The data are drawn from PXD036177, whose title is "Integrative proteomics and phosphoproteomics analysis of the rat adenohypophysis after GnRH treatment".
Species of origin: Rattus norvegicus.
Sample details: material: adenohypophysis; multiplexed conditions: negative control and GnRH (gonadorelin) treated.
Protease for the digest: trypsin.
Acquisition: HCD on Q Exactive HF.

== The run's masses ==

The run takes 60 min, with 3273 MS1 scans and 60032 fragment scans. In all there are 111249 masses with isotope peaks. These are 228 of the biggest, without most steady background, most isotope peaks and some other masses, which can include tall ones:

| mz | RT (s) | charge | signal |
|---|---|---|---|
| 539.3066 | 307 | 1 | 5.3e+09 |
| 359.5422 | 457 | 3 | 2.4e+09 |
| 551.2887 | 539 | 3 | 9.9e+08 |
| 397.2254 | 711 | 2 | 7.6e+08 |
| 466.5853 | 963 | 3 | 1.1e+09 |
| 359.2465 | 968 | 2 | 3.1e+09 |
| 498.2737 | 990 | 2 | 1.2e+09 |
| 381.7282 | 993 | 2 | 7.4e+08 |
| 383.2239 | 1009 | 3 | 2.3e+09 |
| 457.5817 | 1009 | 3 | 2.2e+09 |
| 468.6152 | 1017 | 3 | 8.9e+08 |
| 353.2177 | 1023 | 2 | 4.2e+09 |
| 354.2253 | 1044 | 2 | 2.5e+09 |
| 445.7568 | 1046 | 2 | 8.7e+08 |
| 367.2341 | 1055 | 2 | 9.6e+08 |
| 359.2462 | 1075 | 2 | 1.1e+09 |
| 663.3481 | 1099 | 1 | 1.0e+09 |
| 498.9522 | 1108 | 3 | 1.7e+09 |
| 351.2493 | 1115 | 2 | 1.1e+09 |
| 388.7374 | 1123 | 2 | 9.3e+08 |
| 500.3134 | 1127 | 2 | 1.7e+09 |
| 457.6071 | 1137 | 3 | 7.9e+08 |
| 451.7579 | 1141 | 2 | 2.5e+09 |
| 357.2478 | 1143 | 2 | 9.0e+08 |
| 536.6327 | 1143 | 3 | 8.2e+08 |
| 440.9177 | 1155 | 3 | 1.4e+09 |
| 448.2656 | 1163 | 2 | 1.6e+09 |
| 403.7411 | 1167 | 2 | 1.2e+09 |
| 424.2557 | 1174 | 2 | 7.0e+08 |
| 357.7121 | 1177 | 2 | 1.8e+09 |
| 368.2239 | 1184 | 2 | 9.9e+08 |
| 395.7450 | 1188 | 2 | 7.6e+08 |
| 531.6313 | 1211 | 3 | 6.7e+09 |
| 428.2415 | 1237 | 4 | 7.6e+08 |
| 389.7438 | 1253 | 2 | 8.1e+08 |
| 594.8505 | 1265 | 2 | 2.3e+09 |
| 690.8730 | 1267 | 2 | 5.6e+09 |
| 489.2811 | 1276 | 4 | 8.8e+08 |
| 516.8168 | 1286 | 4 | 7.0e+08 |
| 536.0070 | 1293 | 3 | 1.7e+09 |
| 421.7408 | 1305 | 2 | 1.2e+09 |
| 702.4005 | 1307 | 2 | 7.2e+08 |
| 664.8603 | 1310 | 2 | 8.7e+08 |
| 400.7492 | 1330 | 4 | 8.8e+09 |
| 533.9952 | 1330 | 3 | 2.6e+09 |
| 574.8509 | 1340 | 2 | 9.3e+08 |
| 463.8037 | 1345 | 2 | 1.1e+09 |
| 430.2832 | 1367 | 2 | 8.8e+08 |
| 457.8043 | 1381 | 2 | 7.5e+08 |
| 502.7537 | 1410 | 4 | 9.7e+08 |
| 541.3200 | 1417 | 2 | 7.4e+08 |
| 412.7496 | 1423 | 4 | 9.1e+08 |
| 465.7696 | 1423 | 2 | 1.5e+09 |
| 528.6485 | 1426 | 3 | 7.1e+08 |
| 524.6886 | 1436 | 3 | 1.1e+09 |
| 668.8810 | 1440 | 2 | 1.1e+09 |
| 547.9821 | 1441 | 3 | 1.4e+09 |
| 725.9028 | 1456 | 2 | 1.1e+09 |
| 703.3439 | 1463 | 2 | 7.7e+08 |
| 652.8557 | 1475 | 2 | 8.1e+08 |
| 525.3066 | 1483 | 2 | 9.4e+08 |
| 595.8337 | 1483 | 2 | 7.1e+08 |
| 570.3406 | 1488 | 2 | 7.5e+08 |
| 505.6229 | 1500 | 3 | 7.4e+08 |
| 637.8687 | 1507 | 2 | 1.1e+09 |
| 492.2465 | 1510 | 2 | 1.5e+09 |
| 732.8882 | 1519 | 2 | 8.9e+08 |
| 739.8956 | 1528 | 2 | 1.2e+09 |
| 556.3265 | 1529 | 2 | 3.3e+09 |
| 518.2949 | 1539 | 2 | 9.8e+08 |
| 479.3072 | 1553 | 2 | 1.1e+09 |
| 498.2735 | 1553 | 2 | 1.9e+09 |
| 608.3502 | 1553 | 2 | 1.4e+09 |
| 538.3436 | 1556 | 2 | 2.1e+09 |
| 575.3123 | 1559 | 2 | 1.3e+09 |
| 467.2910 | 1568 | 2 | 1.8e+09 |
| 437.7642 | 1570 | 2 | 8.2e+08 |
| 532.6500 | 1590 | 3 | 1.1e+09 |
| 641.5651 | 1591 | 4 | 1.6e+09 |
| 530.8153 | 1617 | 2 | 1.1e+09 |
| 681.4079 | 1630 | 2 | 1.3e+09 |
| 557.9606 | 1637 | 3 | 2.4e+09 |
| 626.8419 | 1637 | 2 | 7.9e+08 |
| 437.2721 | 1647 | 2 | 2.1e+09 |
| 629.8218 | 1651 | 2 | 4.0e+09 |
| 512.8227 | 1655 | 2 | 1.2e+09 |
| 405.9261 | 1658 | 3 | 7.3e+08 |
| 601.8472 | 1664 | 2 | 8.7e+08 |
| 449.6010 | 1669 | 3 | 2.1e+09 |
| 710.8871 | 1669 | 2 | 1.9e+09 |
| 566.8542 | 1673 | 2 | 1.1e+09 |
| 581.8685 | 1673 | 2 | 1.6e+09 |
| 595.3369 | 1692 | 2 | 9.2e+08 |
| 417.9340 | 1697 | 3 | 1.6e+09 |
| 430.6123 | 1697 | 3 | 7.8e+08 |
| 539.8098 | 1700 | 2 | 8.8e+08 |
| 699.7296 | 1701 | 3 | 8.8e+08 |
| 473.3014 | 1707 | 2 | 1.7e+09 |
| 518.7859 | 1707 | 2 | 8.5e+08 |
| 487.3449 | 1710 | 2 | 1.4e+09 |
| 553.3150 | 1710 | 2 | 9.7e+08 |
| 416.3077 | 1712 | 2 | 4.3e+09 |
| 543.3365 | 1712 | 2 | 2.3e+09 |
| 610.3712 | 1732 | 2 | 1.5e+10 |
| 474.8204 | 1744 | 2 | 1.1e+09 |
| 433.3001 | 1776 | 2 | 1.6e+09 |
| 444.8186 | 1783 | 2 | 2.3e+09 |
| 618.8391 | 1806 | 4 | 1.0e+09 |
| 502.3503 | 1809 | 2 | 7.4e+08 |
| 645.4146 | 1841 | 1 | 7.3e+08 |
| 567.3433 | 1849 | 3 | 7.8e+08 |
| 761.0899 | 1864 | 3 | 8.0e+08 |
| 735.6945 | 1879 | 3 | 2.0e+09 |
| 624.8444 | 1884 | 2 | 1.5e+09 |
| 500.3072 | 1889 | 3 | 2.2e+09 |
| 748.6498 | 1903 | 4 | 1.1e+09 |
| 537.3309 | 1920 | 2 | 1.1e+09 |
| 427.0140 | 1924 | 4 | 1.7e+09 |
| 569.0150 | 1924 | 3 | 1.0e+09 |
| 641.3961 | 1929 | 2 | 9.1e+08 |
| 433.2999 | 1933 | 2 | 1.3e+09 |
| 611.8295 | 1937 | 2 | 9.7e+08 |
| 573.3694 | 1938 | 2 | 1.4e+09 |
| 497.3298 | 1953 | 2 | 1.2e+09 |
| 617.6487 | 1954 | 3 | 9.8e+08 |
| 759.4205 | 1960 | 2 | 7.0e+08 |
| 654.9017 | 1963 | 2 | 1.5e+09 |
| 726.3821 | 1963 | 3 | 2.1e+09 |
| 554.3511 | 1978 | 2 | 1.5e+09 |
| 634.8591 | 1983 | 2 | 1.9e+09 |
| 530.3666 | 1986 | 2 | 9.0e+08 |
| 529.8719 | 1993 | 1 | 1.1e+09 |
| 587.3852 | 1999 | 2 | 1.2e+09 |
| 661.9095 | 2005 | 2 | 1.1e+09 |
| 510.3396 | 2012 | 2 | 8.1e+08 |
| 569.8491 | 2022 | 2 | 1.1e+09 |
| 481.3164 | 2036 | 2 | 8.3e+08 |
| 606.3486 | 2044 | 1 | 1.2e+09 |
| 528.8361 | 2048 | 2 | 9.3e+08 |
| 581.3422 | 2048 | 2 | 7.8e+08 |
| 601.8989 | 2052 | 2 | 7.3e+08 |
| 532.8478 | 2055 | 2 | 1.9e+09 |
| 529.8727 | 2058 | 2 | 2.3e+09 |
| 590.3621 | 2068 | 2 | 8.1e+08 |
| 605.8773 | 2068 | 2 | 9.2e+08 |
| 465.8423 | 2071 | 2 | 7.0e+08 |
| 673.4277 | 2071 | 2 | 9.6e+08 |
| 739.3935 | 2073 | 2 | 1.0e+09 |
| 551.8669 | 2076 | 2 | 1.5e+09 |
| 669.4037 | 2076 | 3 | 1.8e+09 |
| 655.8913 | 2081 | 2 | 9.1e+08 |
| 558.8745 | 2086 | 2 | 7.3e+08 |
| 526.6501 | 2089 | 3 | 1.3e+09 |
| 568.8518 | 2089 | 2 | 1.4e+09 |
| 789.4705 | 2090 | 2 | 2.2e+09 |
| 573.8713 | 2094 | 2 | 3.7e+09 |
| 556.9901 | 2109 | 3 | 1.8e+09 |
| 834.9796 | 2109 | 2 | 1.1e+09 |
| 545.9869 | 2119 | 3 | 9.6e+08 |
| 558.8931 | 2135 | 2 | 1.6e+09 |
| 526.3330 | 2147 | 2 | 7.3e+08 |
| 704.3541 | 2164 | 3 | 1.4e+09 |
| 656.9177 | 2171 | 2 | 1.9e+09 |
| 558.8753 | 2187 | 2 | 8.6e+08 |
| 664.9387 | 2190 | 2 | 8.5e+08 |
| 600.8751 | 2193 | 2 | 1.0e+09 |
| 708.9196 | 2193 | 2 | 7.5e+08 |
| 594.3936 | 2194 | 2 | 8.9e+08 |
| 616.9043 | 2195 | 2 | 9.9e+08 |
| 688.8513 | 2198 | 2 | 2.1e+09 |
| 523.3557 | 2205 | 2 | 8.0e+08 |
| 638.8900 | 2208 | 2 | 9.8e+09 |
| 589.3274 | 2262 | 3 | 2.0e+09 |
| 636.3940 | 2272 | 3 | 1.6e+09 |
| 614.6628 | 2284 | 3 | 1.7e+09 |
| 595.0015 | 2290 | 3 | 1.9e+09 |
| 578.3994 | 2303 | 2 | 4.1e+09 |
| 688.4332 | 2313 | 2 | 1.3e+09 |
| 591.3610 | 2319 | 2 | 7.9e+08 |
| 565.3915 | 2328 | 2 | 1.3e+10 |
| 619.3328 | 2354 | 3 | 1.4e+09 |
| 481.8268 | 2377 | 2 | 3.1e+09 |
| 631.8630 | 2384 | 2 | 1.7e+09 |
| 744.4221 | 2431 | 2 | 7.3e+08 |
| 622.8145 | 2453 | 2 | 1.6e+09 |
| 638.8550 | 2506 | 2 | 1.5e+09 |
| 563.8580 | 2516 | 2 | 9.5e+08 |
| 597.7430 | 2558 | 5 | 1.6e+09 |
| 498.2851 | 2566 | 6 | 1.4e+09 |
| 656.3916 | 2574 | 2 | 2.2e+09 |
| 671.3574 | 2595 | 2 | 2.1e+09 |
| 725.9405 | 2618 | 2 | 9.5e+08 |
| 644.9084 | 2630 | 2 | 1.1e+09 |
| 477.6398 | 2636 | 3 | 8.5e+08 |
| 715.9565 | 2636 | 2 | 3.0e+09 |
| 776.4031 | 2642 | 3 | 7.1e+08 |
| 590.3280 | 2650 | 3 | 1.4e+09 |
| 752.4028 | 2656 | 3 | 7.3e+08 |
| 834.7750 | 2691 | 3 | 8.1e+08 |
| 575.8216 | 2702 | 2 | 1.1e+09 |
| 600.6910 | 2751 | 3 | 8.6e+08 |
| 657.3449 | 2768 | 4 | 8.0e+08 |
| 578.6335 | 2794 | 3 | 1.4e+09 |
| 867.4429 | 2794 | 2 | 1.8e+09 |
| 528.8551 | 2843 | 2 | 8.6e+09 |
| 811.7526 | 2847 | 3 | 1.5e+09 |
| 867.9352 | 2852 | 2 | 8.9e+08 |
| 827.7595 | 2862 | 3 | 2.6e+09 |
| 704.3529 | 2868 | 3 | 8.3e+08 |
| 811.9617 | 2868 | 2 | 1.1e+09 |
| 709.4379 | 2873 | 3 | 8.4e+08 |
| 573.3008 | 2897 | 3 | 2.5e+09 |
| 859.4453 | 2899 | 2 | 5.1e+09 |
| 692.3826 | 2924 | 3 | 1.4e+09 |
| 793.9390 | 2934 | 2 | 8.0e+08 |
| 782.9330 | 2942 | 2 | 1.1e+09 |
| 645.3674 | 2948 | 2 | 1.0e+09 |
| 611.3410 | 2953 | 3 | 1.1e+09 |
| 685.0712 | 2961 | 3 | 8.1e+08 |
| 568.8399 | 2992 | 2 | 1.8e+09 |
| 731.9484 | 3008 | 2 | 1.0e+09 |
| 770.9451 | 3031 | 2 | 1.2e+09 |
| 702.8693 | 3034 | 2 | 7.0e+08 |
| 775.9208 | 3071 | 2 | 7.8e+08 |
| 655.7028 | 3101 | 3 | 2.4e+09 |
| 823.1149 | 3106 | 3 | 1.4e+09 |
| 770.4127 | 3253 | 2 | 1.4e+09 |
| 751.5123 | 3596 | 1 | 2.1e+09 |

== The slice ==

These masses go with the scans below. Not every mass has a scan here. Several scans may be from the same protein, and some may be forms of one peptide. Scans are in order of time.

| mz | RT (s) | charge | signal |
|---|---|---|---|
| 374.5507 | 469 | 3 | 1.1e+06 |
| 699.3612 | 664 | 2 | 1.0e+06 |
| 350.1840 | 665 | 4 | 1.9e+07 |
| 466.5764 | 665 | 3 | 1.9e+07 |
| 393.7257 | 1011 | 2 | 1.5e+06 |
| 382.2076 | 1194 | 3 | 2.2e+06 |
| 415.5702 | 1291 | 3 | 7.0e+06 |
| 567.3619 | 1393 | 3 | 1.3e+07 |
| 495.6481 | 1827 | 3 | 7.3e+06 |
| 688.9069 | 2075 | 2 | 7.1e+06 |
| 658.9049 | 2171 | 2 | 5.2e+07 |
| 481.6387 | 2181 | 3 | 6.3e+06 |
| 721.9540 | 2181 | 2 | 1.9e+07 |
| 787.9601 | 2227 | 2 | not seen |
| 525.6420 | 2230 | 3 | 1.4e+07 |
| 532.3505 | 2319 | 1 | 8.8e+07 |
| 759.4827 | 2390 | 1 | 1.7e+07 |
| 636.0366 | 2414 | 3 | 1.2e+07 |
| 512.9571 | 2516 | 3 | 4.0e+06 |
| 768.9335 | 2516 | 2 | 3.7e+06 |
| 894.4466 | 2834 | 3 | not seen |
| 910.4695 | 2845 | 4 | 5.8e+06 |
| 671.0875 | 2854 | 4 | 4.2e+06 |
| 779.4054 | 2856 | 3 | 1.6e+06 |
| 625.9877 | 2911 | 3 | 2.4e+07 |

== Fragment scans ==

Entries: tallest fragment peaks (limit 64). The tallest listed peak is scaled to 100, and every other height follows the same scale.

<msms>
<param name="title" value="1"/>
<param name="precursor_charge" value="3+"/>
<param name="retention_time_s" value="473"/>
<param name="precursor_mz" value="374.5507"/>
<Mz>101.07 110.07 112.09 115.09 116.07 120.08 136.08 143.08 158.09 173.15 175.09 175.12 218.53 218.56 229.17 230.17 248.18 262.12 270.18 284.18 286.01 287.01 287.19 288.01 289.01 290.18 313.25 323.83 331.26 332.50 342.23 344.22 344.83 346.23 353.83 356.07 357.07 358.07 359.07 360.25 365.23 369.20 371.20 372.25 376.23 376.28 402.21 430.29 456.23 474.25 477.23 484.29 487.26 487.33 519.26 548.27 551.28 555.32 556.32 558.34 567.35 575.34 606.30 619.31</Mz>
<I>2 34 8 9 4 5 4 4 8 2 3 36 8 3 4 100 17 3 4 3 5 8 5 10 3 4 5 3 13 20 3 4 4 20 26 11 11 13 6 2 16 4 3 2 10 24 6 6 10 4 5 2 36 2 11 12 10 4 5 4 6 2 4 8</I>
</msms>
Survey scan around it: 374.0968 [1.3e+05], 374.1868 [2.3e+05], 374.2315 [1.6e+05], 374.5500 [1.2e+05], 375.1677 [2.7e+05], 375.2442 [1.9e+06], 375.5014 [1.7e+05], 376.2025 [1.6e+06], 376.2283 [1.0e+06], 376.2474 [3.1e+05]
Ranking: {"[+229.1629]-LSHVSGHR": "fairly confident"}
Assignments: 175.12 (y1), 369.20 (y3), 456.23 (y4), 430.29 (b2), 567.35 (b3), 284.18 (b3^2), 158.09 (y1-NH3), 110.07 (immonium H), 112.09 (immonium R-NH3), 230.17 (tag ion)

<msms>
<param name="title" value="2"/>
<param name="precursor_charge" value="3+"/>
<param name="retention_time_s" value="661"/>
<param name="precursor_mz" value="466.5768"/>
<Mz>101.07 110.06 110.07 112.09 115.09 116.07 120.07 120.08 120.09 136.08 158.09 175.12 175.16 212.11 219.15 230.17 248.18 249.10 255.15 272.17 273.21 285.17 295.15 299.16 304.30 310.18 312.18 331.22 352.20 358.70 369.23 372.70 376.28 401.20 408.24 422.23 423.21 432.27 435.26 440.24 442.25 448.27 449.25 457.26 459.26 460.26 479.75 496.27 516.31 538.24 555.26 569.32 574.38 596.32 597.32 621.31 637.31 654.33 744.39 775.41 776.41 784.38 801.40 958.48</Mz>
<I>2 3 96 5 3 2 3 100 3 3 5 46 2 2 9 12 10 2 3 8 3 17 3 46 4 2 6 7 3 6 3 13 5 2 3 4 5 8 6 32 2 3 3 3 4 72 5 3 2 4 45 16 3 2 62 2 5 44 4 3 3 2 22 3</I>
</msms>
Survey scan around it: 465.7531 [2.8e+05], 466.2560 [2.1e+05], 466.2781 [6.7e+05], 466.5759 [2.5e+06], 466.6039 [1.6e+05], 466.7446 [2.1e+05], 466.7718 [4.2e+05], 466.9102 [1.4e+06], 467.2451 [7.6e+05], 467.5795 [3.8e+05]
Ranking: {"[+229.1629]-TEHFVDQHR": "confident"}
Assignments: 175.12 (y1), 312.18 (y2), 440.24 (y3), 555.26 (y4), 654.33 (y5), 801.40 (y6), 401.20 (y6^2), 331.22 (b1), 460.26 (b2), 597.32 (b3), 299.16 (b3^2), 744.39 (b4), 372.70 (b4^2), 422.23 (b5^2), 958.48 (b6), 479.75 (b6^2), 158.09 (y1-NH3), 295.15 (y2-NH3), 423.21 (y3-NH3), 212.11 (y3-NH3^2), 538.24 (y4-NH3), 637.31 (y5-NH3), 442.25 (b2-H2O), 432.27 (a2), 569.32 (a3), 101.07 (immonium Q), 110.07 (immonium H), 112.09 (immonium R-NH3), 120.08 (immonium F), 230.17 (tag ion)

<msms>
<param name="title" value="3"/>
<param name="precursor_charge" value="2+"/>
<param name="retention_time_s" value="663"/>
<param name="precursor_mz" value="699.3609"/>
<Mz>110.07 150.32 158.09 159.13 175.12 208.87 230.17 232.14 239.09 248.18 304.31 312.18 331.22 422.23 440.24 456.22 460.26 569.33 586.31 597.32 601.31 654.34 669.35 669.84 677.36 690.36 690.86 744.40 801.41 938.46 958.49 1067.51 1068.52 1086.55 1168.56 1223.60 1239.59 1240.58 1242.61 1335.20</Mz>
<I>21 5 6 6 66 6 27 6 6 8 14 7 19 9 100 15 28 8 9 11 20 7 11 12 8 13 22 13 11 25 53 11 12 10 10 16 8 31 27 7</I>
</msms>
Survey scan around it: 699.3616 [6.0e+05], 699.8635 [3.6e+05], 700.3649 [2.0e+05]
The same neutral mass as scan 2, at another charge and at about the same time. Recurring here: scan 2's b4, b5^2, b6, y1, y2, y3, y5 and y6.
Ranking: {"[+229.1629]-TEHFVDQHR": "confident"}
Assignments: 175.12 (y1), 312.18 (y2), 440.24 (y3), 654.34 (y5), 801.41 (y6), 938.46 (y7), 1067.51 (y8), 331.22 (b1), 460.26 (b2), 597.32 (b3), 744.40 (b4), 422.23 (b5^2), 958.49 (b6), 1086.55 (b7), 1223.60 (b8), 158.09 (y1-NH3), 1068.52 (b7-H2O), 569.33 (a3), 690.36 (prec-H2O^2), 690.86 (prec-NH3^2), 110.07 (immonium H), 230.17 (tag ion)

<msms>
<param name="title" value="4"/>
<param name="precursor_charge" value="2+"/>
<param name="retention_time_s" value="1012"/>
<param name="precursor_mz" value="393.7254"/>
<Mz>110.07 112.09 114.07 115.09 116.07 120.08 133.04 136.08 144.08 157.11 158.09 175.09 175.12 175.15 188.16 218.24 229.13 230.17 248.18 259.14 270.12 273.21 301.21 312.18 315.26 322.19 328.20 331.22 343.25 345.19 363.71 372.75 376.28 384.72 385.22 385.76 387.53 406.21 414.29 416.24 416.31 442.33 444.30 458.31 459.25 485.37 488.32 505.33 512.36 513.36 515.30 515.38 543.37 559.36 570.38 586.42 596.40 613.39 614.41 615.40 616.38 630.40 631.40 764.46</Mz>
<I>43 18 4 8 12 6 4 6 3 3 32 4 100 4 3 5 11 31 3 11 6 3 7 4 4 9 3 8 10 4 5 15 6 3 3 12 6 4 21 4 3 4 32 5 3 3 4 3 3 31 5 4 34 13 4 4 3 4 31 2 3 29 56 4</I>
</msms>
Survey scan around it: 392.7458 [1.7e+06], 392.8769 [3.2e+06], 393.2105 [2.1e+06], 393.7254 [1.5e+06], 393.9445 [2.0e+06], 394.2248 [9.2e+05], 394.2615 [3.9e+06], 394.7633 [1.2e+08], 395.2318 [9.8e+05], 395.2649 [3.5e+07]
Ranking: no peptide assigned

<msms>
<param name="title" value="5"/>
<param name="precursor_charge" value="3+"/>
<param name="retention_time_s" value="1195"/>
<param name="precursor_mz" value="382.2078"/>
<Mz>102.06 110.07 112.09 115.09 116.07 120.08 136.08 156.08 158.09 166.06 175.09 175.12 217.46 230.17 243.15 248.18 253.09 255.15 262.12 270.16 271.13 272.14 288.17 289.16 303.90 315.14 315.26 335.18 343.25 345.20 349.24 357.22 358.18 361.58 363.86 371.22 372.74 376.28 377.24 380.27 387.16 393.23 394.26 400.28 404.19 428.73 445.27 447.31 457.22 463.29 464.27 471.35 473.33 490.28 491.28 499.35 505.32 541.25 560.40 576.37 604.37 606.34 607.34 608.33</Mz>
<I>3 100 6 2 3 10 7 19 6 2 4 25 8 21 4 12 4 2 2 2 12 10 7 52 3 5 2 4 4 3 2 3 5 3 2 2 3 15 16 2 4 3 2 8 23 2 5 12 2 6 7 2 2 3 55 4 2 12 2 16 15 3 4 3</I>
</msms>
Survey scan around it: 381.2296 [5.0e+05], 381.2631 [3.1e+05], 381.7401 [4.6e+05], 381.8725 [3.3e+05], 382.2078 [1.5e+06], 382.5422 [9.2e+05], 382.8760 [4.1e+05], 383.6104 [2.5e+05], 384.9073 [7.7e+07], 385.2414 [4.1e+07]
Ranking: {"[+229.1629]-FNIHN[+0.9840]NR": "confident"}
Assignments: 175.12 (y1), 289.16 (y2), 404.19 (y3), 541.25 (y4), 271.13 (y4^2), 377.24 (b1), 491.28 (b2), 604.37 (b3), 371.22 (b4^2), 428.73 (b5^2), 158.09 (y1-NH3), 272.14 (y2-NH3), 387.16 (y3-NH3), 349.24 (a1), 463.29 (a2), 576.37 (a3), 253.09 (int HN[+0.9840]), 110.07 (immonium H), 112.09 (immonium R-NH3), 120.08 (immonium F), 230.17 (tag ion)

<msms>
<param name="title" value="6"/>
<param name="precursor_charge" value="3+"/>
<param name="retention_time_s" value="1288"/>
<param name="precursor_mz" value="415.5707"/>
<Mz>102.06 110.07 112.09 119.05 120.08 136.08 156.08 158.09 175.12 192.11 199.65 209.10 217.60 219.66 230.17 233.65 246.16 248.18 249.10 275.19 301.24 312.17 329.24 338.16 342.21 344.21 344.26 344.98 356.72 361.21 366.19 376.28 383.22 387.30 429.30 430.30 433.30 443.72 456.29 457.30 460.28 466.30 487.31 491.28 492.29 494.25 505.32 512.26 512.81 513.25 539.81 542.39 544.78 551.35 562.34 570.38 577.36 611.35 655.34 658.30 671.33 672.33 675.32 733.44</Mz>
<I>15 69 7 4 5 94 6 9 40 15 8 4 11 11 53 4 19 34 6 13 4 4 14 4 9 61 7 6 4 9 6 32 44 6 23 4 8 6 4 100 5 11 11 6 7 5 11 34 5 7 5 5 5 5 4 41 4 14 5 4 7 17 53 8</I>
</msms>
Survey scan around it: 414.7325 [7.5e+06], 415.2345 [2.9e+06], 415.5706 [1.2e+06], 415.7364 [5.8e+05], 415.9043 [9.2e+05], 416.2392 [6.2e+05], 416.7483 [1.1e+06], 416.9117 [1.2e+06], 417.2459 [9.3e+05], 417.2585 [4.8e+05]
Ranking: {"[+229.1629]-NLLYEHAR": "confident"}
Assignments: 175.12 (y1), 246.16 (y2), 383.22 (y3), 192.11 (y3^2), 512.26 (y4), 675.32 (y5), 338.16 (y5^2), 344.21 (b1), 457.30 (b2), 570.38 (b3), 733.44 (b4), 158.09 (y1-NH3), 366.19 (y3-NH3), 494.25 (y4-H2O), 658.30 (y5-NH3), 429.30 (a2), 542.39 (a3), 209.10 (int HA), 102.06 (immonium E), 110.07 (immonium H), 112.09 (immonium R-NH3), 136.08 (immonium Y), 230.17 (tag ion)

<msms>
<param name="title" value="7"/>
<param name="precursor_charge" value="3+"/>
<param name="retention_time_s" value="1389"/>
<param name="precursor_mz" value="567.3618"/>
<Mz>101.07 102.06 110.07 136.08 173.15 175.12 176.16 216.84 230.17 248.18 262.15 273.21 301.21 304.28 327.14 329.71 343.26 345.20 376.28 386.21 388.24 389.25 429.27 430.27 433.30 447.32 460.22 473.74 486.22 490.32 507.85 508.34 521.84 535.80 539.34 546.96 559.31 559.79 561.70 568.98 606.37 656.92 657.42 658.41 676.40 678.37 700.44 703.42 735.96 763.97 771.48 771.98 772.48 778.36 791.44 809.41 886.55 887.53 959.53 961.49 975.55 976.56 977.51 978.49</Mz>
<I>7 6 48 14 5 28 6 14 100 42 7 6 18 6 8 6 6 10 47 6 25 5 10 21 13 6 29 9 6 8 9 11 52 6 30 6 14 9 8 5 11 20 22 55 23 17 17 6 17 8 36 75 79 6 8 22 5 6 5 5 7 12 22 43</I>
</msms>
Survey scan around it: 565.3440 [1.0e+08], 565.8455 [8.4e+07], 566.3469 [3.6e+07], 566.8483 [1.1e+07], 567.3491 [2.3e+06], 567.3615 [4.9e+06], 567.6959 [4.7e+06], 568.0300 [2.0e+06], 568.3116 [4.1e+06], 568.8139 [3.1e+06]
Ranking: {"[+229.1629]-ASPSLK[+229.1629]PQGK[+229.1629]": "confident"}
Assignments: 376.28 (y1), 433.30 (y2), 658.41 (y4), 329.71 (y4^2), 508.34 (y5^2), 656.92 (y8^2), 700.44 (y9^2), 301.21 (b1), 388.24 (b2), 521.84 (b6^2), 273.21 (a1), 101.07 (immonium Q), 230.17 (tag ion), 657.42 (y8^2 13C)

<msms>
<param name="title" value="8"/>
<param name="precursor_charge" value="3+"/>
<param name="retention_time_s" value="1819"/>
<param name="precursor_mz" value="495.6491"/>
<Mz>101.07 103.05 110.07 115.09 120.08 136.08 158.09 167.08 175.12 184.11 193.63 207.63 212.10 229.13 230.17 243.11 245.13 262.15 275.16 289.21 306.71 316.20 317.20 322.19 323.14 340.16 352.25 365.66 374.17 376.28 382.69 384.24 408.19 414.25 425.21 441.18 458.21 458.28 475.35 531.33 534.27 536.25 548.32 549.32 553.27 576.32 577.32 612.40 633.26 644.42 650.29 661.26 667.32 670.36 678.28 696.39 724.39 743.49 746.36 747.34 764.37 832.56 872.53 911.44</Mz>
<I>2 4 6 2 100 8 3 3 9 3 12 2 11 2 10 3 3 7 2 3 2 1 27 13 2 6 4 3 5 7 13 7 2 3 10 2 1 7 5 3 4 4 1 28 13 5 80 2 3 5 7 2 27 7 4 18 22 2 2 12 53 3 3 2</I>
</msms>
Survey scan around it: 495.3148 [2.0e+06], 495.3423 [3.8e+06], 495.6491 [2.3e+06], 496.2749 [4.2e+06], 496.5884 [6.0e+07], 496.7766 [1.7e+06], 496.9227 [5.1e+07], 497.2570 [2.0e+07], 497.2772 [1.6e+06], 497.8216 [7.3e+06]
Ranking: {"[+229.1629]-STILVEHVK[+229.1629] at M+1": "fairly confident"}
Assignments: 376.28 (y1), 475.35 (y2), 612.40 (y3), 306.71 (y3^2), 317.20 (b1), 531.33 (b3), 644.42 (b4), 743.49 (b5), 872.53 (b6), 289.21 (a1), 110.07 (immonium H), 230.17 (tag ion)

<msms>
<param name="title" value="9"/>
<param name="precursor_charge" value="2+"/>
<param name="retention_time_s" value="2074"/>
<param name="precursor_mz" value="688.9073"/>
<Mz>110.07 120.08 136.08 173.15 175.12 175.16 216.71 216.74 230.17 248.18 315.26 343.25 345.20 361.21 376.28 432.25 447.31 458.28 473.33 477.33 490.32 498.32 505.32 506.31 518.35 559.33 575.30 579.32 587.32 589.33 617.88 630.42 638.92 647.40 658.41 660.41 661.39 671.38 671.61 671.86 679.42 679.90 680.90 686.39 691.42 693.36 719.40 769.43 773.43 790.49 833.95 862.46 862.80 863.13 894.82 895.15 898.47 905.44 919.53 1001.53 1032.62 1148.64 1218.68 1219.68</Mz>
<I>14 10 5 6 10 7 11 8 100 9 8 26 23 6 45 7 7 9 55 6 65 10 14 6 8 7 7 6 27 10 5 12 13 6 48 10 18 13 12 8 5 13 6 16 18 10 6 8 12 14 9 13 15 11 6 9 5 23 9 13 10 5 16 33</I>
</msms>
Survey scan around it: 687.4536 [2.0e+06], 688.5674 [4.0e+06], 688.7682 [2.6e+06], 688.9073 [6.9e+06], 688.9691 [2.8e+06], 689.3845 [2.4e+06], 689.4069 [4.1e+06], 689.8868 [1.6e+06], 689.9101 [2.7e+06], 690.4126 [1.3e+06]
Ranking: {"[+229.1629]-DLEVSVEK[+229.1629]": "confident"}
Assignments: 376.28 (y1), 505.32 (y2), 691.42 (y4), 790.49 (y5), 919.53 (y6), 1032.62 (y7), 345.20 (b1), 458.28 (b2), 587.32 (b3), 686.39 (b4), 773.43 (b5), 1001.53 (b7), 559.33 (a3), 679.90 (prec-H2O^2), 230.17 (tag ion)

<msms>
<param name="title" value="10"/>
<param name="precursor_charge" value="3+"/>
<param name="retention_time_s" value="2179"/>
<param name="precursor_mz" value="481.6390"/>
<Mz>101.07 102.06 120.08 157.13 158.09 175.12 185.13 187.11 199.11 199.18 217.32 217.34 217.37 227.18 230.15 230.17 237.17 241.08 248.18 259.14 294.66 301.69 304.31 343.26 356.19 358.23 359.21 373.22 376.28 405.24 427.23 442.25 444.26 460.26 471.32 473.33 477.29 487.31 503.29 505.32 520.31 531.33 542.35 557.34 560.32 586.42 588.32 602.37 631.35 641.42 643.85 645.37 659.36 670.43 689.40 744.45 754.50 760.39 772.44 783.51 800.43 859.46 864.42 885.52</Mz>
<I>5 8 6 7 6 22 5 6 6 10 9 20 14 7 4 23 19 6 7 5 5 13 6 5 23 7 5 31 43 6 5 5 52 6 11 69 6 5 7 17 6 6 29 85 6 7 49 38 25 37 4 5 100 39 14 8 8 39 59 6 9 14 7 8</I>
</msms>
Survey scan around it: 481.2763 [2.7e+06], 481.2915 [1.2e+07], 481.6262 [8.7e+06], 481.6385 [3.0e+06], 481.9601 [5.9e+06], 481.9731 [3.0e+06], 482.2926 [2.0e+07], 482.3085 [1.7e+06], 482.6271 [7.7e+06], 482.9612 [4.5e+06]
Ranking: {"[+229.1629]-QLAVISPEK[+229.1629]": "confident"}
Assignments: 376.28 (y1), 505.32 (y2), 602.37 (y3), 301.69 (y3^2), 689.40 (y4), 358.23 (b1), 471.32 (b2), 542.35 (b3), 641.42 (b4), 754.50 (b5), 487.31 (y2-H2O), 101.07 (immonium Q), 102.06 (immonium E), 230.17 (tag ion)

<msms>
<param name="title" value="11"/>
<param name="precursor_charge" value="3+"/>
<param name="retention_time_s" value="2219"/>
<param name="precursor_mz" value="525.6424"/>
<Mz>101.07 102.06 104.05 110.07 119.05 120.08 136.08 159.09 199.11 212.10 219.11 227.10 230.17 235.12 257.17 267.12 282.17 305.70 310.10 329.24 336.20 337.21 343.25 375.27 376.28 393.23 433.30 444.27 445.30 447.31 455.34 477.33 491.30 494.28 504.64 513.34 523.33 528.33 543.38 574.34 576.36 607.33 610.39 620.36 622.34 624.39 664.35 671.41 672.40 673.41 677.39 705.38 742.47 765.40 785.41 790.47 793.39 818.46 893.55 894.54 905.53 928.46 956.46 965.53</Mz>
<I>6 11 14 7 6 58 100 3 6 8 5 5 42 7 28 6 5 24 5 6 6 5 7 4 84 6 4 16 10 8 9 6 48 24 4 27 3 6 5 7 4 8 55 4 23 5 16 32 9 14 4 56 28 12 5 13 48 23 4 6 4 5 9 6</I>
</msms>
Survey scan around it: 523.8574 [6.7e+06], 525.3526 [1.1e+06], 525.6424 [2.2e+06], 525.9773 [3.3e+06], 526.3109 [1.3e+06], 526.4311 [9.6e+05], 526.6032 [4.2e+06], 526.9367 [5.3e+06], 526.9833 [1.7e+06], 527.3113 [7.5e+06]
Ranking: {"[+229.1629]-YTPNIFPHK[+229.1629]": "confident"}
Assignments: 376.28 (y1), 513.34 (y2), 257.17 (y2^2), 610.39 (y3), 305.70 (y3^2), 393.23 (b1), 494.28 (b2), 705.38 (b4), 818.46 (b5), 965.53 (b6), 790.47 (a5), 199.11 (int TP), 212.10 (int PN), 235.12 (int PH), 110.07 (immonium H), 120.08 (immonium F), 136.08 (immonium Y), 230.17 (tag ion)
Likely also present: [+229.1629]-VDYGEYMDK[+229.1629] (3+, m/z 526.60): 444.27 (b2), 491.30 (y2), 607.33 (b3), 622.34 (y3), 664.35 (b4), 785.41 (y4), 793.39 (b5), 956.46 (b6)

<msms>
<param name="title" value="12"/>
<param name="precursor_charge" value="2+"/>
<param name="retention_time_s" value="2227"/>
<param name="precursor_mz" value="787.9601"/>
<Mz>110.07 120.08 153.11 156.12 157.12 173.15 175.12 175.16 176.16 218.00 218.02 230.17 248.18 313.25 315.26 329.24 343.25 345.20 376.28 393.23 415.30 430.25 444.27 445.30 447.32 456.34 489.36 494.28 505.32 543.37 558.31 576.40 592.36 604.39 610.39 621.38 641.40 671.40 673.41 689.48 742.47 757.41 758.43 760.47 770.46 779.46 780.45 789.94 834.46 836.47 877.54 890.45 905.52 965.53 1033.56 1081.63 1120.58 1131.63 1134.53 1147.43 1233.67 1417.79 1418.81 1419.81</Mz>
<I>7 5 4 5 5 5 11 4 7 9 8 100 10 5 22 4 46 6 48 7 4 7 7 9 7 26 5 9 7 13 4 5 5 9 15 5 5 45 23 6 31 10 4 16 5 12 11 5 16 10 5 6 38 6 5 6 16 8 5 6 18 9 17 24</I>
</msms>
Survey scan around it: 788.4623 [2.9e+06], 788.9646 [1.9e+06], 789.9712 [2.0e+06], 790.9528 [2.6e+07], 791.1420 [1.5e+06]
Same neutral mass as scan 11, in a different charge state and at about the same time. The peaks in common include that scan's b1, b2, b6, y1 and y3.
Ranking: {"[+229.1629]-YTPNIFPHK[+229.1629]": "fairly confident"}
Assignments: 376.28 (y1), 610.39 (y3), 1081.63 (y7), 393.23 (b1), 494.28 (b2), 965.53 (b6), 110.07 (immonium H), 120.08 (immonium F), 230.17 (tag ion)

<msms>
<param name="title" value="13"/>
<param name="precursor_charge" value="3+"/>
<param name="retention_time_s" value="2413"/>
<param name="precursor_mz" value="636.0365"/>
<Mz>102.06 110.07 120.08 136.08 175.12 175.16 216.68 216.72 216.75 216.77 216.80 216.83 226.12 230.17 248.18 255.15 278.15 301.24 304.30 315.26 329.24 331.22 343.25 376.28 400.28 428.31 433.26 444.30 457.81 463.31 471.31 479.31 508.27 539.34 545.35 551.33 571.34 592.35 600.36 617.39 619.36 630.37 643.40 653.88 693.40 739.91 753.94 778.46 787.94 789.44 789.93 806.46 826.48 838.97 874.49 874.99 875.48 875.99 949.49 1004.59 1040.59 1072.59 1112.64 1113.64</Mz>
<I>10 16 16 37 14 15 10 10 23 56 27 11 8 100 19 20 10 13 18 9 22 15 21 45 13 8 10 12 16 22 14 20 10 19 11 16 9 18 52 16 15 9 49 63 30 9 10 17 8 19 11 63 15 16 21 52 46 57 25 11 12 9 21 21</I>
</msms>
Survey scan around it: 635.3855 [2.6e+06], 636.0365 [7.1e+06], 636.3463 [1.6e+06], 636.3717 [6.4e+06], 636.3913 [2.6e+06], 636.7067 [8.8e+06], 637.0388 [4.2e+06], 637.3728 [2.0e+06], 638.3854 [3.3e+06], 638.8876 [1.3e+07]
Ranking: {"[+229.1629]-VVGDK[+229.1629]PAFSFQPR": "fairly confident"}
Assignments: 175.12 (y1), 949.49 (y8), 653.88 (y9^2), 739.91 (y11^2), 789.44 (y12^2), 329.24 (b1), 428.31 (b2), 600.36 (b4), 479.31 (b5^2), 753.94 (b10^2), 255.15 (y2-NH3), 301.24 (a1), 630.37 (prec-NH3^3), 120.08 (immonium F), 230.17 (tag ion)

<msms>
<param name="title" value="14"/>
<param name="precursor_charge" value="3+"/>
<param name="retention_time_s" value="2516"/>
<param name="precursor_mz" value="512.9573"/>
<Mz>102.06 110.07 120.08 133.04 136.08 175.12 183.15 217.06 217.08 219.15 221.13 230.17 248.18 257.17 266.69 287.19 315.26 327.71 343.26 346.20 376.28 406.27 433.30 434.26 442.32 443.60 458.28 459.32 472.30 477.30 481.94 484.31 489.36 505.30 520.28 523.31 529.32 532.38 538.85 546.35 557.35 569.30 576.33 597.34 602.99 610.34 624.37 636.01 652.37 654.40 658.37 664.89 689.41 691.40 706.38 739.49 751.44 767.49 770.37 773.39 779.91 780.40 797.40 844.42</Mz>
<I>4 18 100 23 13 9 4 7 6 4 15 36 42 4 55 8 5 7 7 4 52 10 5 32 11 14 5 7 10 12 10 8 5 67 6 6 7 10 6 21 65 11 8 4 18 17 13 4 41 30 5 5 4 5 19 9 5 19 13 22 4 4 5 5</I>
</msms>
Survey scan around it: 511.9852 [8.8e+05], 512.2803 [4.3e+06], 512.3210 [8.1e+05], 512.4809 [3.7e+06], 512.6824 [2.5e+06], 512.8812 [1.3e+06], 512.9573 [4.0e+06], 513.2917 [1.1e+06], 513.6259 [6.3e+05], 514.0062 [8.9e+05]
Ranking: {"[+229.1629]-LVDPLC[+57.0215]SM[+15.9949]K[+229.1629]": "confident"}
Assignments: 376.28 (y1), 523.31 (y2), 610.34 (y3), 770.37 (y4), 343.26 (b1), 442.32 (b2), 557.35 (b3), 654.40 (b4), 767.49 (b5), 459.32 (y2-CH4SO), 505.30 (y2-H2O), 546.35 (y3-CH4SO), 706.38 (y4-CH4SO), 315.26 (a1), 739.49 (a5), 133.04 (immonium C(cam)), 230.17 (tag ion)

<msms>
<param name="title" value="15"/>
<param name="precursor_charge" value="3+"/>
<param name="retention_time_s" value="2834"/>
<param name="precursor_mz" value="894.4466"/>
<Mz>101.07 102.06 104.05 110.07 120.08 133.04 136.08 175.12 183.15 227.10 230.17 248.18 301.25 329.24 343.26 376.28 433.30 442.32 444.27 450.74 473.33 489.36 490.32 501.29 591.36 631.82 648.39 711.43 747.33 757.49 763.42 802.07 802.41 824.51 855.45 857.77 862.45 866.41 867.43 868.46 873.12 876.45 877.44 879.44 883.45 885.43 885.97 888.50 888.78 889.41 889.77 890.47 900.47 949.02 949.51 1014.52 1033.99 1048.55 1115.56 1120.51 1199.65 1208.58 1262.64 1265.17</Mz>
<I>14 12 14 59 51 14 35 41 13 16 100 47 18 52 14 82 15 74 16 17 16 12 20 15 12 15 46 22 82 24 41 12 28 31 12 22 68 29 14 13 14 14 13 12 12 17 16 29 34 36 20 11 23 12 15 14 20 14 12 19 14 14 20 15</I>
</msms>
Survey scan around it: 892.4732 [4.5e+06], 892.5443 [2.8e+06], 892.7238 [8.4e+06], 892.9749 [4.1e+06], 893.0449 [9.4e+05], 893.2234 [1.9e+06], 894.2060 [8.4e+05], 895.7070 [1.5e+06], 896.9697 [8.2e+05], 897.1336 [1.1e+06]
Ranking: {"[+229.1629]-VIPAFMC[+57.0215]QAGDFTNHN[+0.9840]GTGGK[+229.1629]": "confident"}
Assignments: 376.28 (y1), 433.30 (y2), 490.32 (y3), 591.36 (y4), 648.39 (y5), 763.42 (y6), 900.47 (y7), 450.74 (y7^2), 1014.52 (y8), 1115.56 (y9), 1262.64 (y10), 631.82 (y10^2), 1120.51 (y19^2), 329.24 (b1), 442.32 (b2), 757.49 (b5), 1048.55 (b7), 883.45 (y7-NH3), 301.25 (a1), 888.78 (prec-NH3^3), 101.07 (immonium Q), 104.05 (immonium M), 110.07 (immonium H), 120.08 (immonium F), 133.04 (immonium C(cam)), 230.17 (tag ion)

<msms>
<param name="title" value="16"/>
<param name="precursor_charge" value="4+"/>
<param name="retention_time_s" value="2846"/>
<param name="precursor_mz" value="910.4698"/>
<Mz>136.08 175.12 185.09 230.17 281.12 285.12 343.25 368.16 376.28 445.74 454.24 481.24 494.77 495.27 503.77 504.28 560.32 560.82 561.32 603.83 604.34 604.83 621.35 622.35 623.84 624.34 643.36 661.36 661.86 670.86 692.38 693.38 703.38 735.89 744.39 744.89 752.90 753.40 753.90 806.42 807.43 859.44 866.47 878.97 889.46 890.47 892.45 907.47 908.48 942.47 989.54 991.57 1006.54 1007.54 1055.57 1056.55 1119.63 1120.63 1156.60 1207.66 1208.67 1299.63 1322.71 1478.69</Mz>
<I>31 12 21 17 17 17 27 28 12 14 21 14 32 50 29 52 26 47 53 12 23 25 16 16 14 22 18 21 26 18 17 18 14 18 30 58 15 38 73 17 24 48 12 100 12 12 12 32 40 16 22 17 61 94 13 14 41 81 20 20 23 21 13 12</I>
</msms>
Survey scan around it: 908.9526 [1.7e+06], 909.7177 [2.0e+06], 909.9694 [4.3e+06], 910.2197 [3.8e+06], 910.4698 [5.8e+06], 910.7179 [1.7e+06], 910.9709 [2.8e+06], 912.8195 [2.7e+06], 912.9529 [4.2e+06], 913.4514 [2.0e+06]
Ranking: {"[+229.1629]-QDAVSEPVTPASLAALQSDVQPVGHDYVEEVR at M+3": "tentative", "[+229.1629]-EPLQERFFRPHFLQAPGDM[+15.9949]VAHEGRLC[+57.0215]R": "doubtful"}
Another sequence also explains some of the peaks.
Assignments (first sequence): 175.12 (y1), 1299.63 (y11), 643.36 (b4), 859.44 (b6), 1055.57 (b8), 1156.60 (b9), 136.08 (immonium Y), 230.17 (tag ion)

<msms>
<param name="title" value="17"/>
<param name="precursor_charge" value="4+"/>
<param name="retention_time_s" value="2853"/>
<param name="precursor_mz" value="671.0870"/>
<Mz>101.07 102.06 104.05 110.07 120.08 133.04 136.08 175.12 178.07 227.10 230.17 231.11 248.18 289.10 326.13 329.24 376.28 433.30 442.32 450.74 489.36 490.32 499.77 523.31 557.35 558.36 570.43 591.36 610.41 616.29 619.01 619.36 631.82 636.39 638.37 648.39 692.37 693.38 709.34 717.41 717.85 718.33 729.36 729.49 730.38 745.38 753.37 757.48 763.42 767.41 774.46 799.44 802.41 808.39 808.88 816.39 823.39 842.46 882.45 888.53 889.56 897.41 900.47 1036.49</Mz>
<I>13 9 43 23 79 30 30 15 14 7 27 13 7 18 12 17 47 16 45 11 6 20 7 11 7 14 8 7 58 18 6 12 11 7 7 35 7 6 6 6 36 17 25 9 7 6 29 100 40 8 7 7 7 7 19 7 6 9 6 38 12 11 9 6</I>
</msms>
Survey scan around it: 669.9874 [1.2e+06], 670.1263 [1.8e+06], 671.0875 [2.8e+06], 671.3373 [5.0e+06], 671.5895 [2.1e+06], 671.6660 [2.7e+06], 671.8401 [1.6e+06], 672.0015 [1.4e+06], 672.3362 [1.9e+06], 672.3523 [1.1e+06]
The same neutral mass as scan 15, in a different charge state and at about the same time. Shared peaks include scan 15's y2, y3, y4, y5, y6, y7, y7^2 and y10^2.
Ranking: {"[+229.1629]-VIPAFMC[+57.0215]QAGDFTNHN[+0.9840]GTGGK[+229.1629]": "confident"}
Assignments: 376.28 (y1), 433.30 (y2), 490.32 (y3), 591.36 (y4), 648.39 (y5), 763.42 (y6), 900.47 (y7), 450.74 (y7^2), 631.82 (y10^2), 717.85 (y12^2), 753.37 (y13^2), 897.41 (y15^2), 329.24 (b1), 442.32 (b2), 610.41 (b4), 757.48 (b5), 888.53 (b6), 808.39 (y14-H2O^2), 808.88 (y14-NH3^2), 729.49 (a5), 289.10 (int C[+57.0215]Q), 101.07 (immonium Q), 104.05 (immonium M), 110.07 (immonium H), 120.08 (immonium F), 133.04 (immonium C(cam)), 230.17 (tag ion)

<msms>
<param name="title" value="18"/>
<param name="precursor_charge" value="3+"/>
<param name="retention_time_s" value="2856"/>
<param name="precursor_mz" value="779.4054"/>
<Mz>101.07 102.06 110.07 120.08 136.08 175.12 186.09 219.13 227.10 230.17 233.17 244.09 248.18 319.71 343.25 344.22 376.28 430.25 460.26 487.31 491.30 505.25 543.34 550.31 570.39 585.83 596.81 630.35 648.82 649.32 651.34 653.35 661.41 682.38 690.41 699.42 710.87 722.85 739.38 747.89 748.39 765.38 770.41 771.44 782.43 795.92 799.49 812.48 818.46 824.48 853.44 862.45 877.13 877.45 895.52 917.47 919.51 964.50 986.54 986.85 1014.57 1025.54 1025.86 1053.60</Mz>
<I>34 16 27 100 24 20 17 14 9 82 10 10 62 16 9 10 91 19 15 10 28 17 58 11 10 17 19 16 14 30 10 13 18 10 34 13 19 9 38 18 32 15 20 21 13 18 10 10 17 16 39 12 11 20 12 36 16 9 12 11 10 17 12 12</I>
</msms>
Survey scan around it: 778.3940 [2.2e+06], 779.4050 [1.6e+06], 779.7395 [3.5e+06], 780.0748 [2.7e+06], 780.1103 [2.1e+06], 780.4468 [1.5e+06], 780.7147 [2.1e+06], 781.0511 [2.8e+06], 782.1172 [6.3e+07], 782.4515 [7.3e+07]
Ranking: {"[+229.1629]-GLSPLDNHELDGLDQVGQIS": "confident"}
Assignments: 219.13 (y2), 487.31 (b3), 812.48 (b6), 596.81 (b9^2), 653.35 (b10^2), 710.87 (b11^2), 739.38 (b12^2), 795.92 (b13^2), 853.44 (b14^2), 917.47 (b15^2), 101.07 (immonium Q), 102.06 (immonium E), 110.07 (immonium H), 230.17 (tag ion)

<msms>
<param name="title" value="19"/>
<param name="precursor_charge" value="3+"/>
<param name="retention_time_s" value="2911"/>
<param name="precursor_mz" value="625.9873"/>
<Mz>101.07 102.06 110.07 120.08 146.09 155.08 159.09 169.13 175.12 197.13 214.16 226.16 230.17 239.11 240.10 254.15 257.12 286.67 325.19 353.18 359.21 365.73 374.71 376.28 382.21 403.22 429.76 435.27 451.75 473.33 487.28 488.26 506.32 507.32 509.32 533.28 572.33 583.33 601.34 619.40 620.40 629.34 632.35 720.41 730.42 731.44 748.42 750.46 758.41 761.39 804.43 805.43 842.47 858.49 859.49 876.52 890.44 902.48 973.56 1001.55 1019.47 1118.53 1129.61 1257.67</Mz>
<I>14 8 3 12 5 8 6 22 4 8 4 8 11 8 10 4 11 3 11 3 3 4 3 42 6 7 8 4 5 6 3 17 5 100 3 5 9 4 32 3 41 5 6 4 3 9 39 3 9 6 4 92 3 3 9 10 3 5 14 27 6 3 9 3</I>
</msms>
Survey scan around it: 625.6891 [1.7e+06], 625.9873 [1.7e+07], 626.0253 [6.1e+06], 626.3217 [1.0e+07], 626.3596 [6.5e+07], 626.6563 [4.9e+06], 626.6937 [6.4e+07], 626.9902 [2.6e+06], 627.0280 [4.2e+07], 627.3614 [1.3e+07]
Ranking: {"[+229.1629]-ESSVEEEVWHFLR": "fairly confident"}
Assignments: 175.12 (y1), 435.27 (y3), 572.33 (y4), 286.67 (y4^2), 758.41 (y5), 359.21 (b1), 533.28 (b3), 632.35 (b4), 761.39 (b5), 890.44 (b6), 1019.47 (b7), 1118.53 (b8), 102.06 (immonium E), 110.07 (immonium H), 120.08 (immonium F), 159.09 (immonium W), 230.17 (tag ion)

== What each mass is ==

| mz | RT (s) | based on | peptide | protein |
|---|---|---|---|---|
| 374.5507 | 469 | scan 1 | [+229.1629]-LSHVSGHR | Sars2 |
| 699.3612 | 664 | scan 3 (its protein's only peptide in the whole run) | [+229.1629]-TEHFVDQHR | Pycard (rests on one peptide) |
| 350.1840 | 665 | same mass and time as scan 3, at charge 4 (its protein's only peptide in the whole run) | [+229.1629]-TEHFVDQHR | Pycard (rests on one peptide) |
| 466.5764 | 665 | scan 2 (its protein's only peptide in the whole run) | [+229.1629]-TEHFVDQHR | Pycard (rests on one peptide) |
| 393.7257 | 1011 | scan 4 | unknown | - |
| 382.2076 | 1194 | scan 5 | [+229.1629]-FNIHN[+0.9840]NR | Zfr |
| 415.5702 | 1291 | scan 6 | [+229.1629]-NLLYEHAR | Sars2 |
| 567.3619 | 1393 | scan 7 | [+229.1629]-ASPSLK[+229.1629]PQGK[+229.1629] | Zfp483 |
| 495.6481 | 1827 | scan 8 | [+229.1629]-STILVEHVK[+229.1629] at M+1 | Zfp483 |
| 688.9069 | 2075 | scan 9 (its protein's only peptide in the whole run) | [+229.1629]-DLEVSVEK[+229.1629] | Bag1 (rests on one peptide) |
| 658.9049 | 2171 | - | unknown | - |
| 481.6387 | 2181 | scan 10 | [+229.1629]-QLAVISPEK[+229.1629] | Zfr |
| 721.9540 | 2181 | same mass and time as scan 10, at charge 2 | [+229.1629]-QLAVISPEK[+229.1629] | Zfr |
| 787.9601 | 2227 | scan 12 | [+229.1629]-YTPNIFPHK[+229.1629] | Ppa2 |
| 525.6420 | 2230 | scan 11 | [+229.1629]-YTPNIFPHK[+229.1629] | Ppa2 |
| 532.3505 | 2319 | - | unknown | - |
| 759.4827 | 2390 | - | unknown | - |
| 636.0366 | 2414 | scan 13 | [+229.1629]-VVGDK[+229.1629]PAFSFQPR | Sars2 |
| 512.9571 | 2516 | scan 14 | [+229.1629]-LVDPLC[+57.0215]SM[+15.9949]K[+229.1629] | Gnpda2 |
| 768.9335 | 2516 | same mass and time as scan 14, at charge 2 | [+229.1629]-LVDPLC[+57.0215]SM[+15.9949]K[+229.1629] | Gnpda2 |
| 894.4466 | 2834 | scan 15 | [+229.1629]-VIPAFMC[+57.0215]QAGDFTNHN[+0.9840]GTGGK[+229.1629] | Ppif |
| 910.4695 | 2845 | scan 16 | [+229.1629]-QDAVSEPVTPASLAALQSDVQPVGHDYVEEVR at M+3 (uncertain) | Zfr, if the peptide is right |
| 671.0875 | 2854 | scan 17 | [+229.1629]-VIPAFMC[+57.0215]QAGDFTNHN[+0.9840]GTGGK[+229.1629] | Ppif |
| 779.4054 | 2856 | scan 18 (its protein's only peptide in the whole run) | [+229.1629]-GLSPLDNHELDGLDQVGQIS | Ppfibp2 (rests on one peptide) |
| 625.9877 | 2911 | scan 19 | [+229.1629]-ESSVEEEVWHFLR | Ppa2 |

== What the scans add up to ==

- Scans 1, 6 and 13: 3 peptides of Serine--tRNA ligase, mitochondrial (Sars2, D3ZM09). These scans cover residues 42-49, 191-203 and 220-227 of its 518 residues.
- Scans 5 and 10: 2 peptides of Zinc finger RNA-binding protein (Zfr, Q562A2). These scans cover residues 830-838 and 1041-1047 of its 1073 residues. Scan 16 may belong here too.
- Scans 7 and 8: 2 peptides of Zinc finger protein 483 (Zfp483, A6KDV6). These scans cover residues 471-480 and 696-704 of its 733 residues.
- Scans 11, 12 and 19: 2 peptides of inorganic diphosphatase (Ppa2, A6HVU8). These scans cover residues 123-131 and 288-300 of its 301 residues.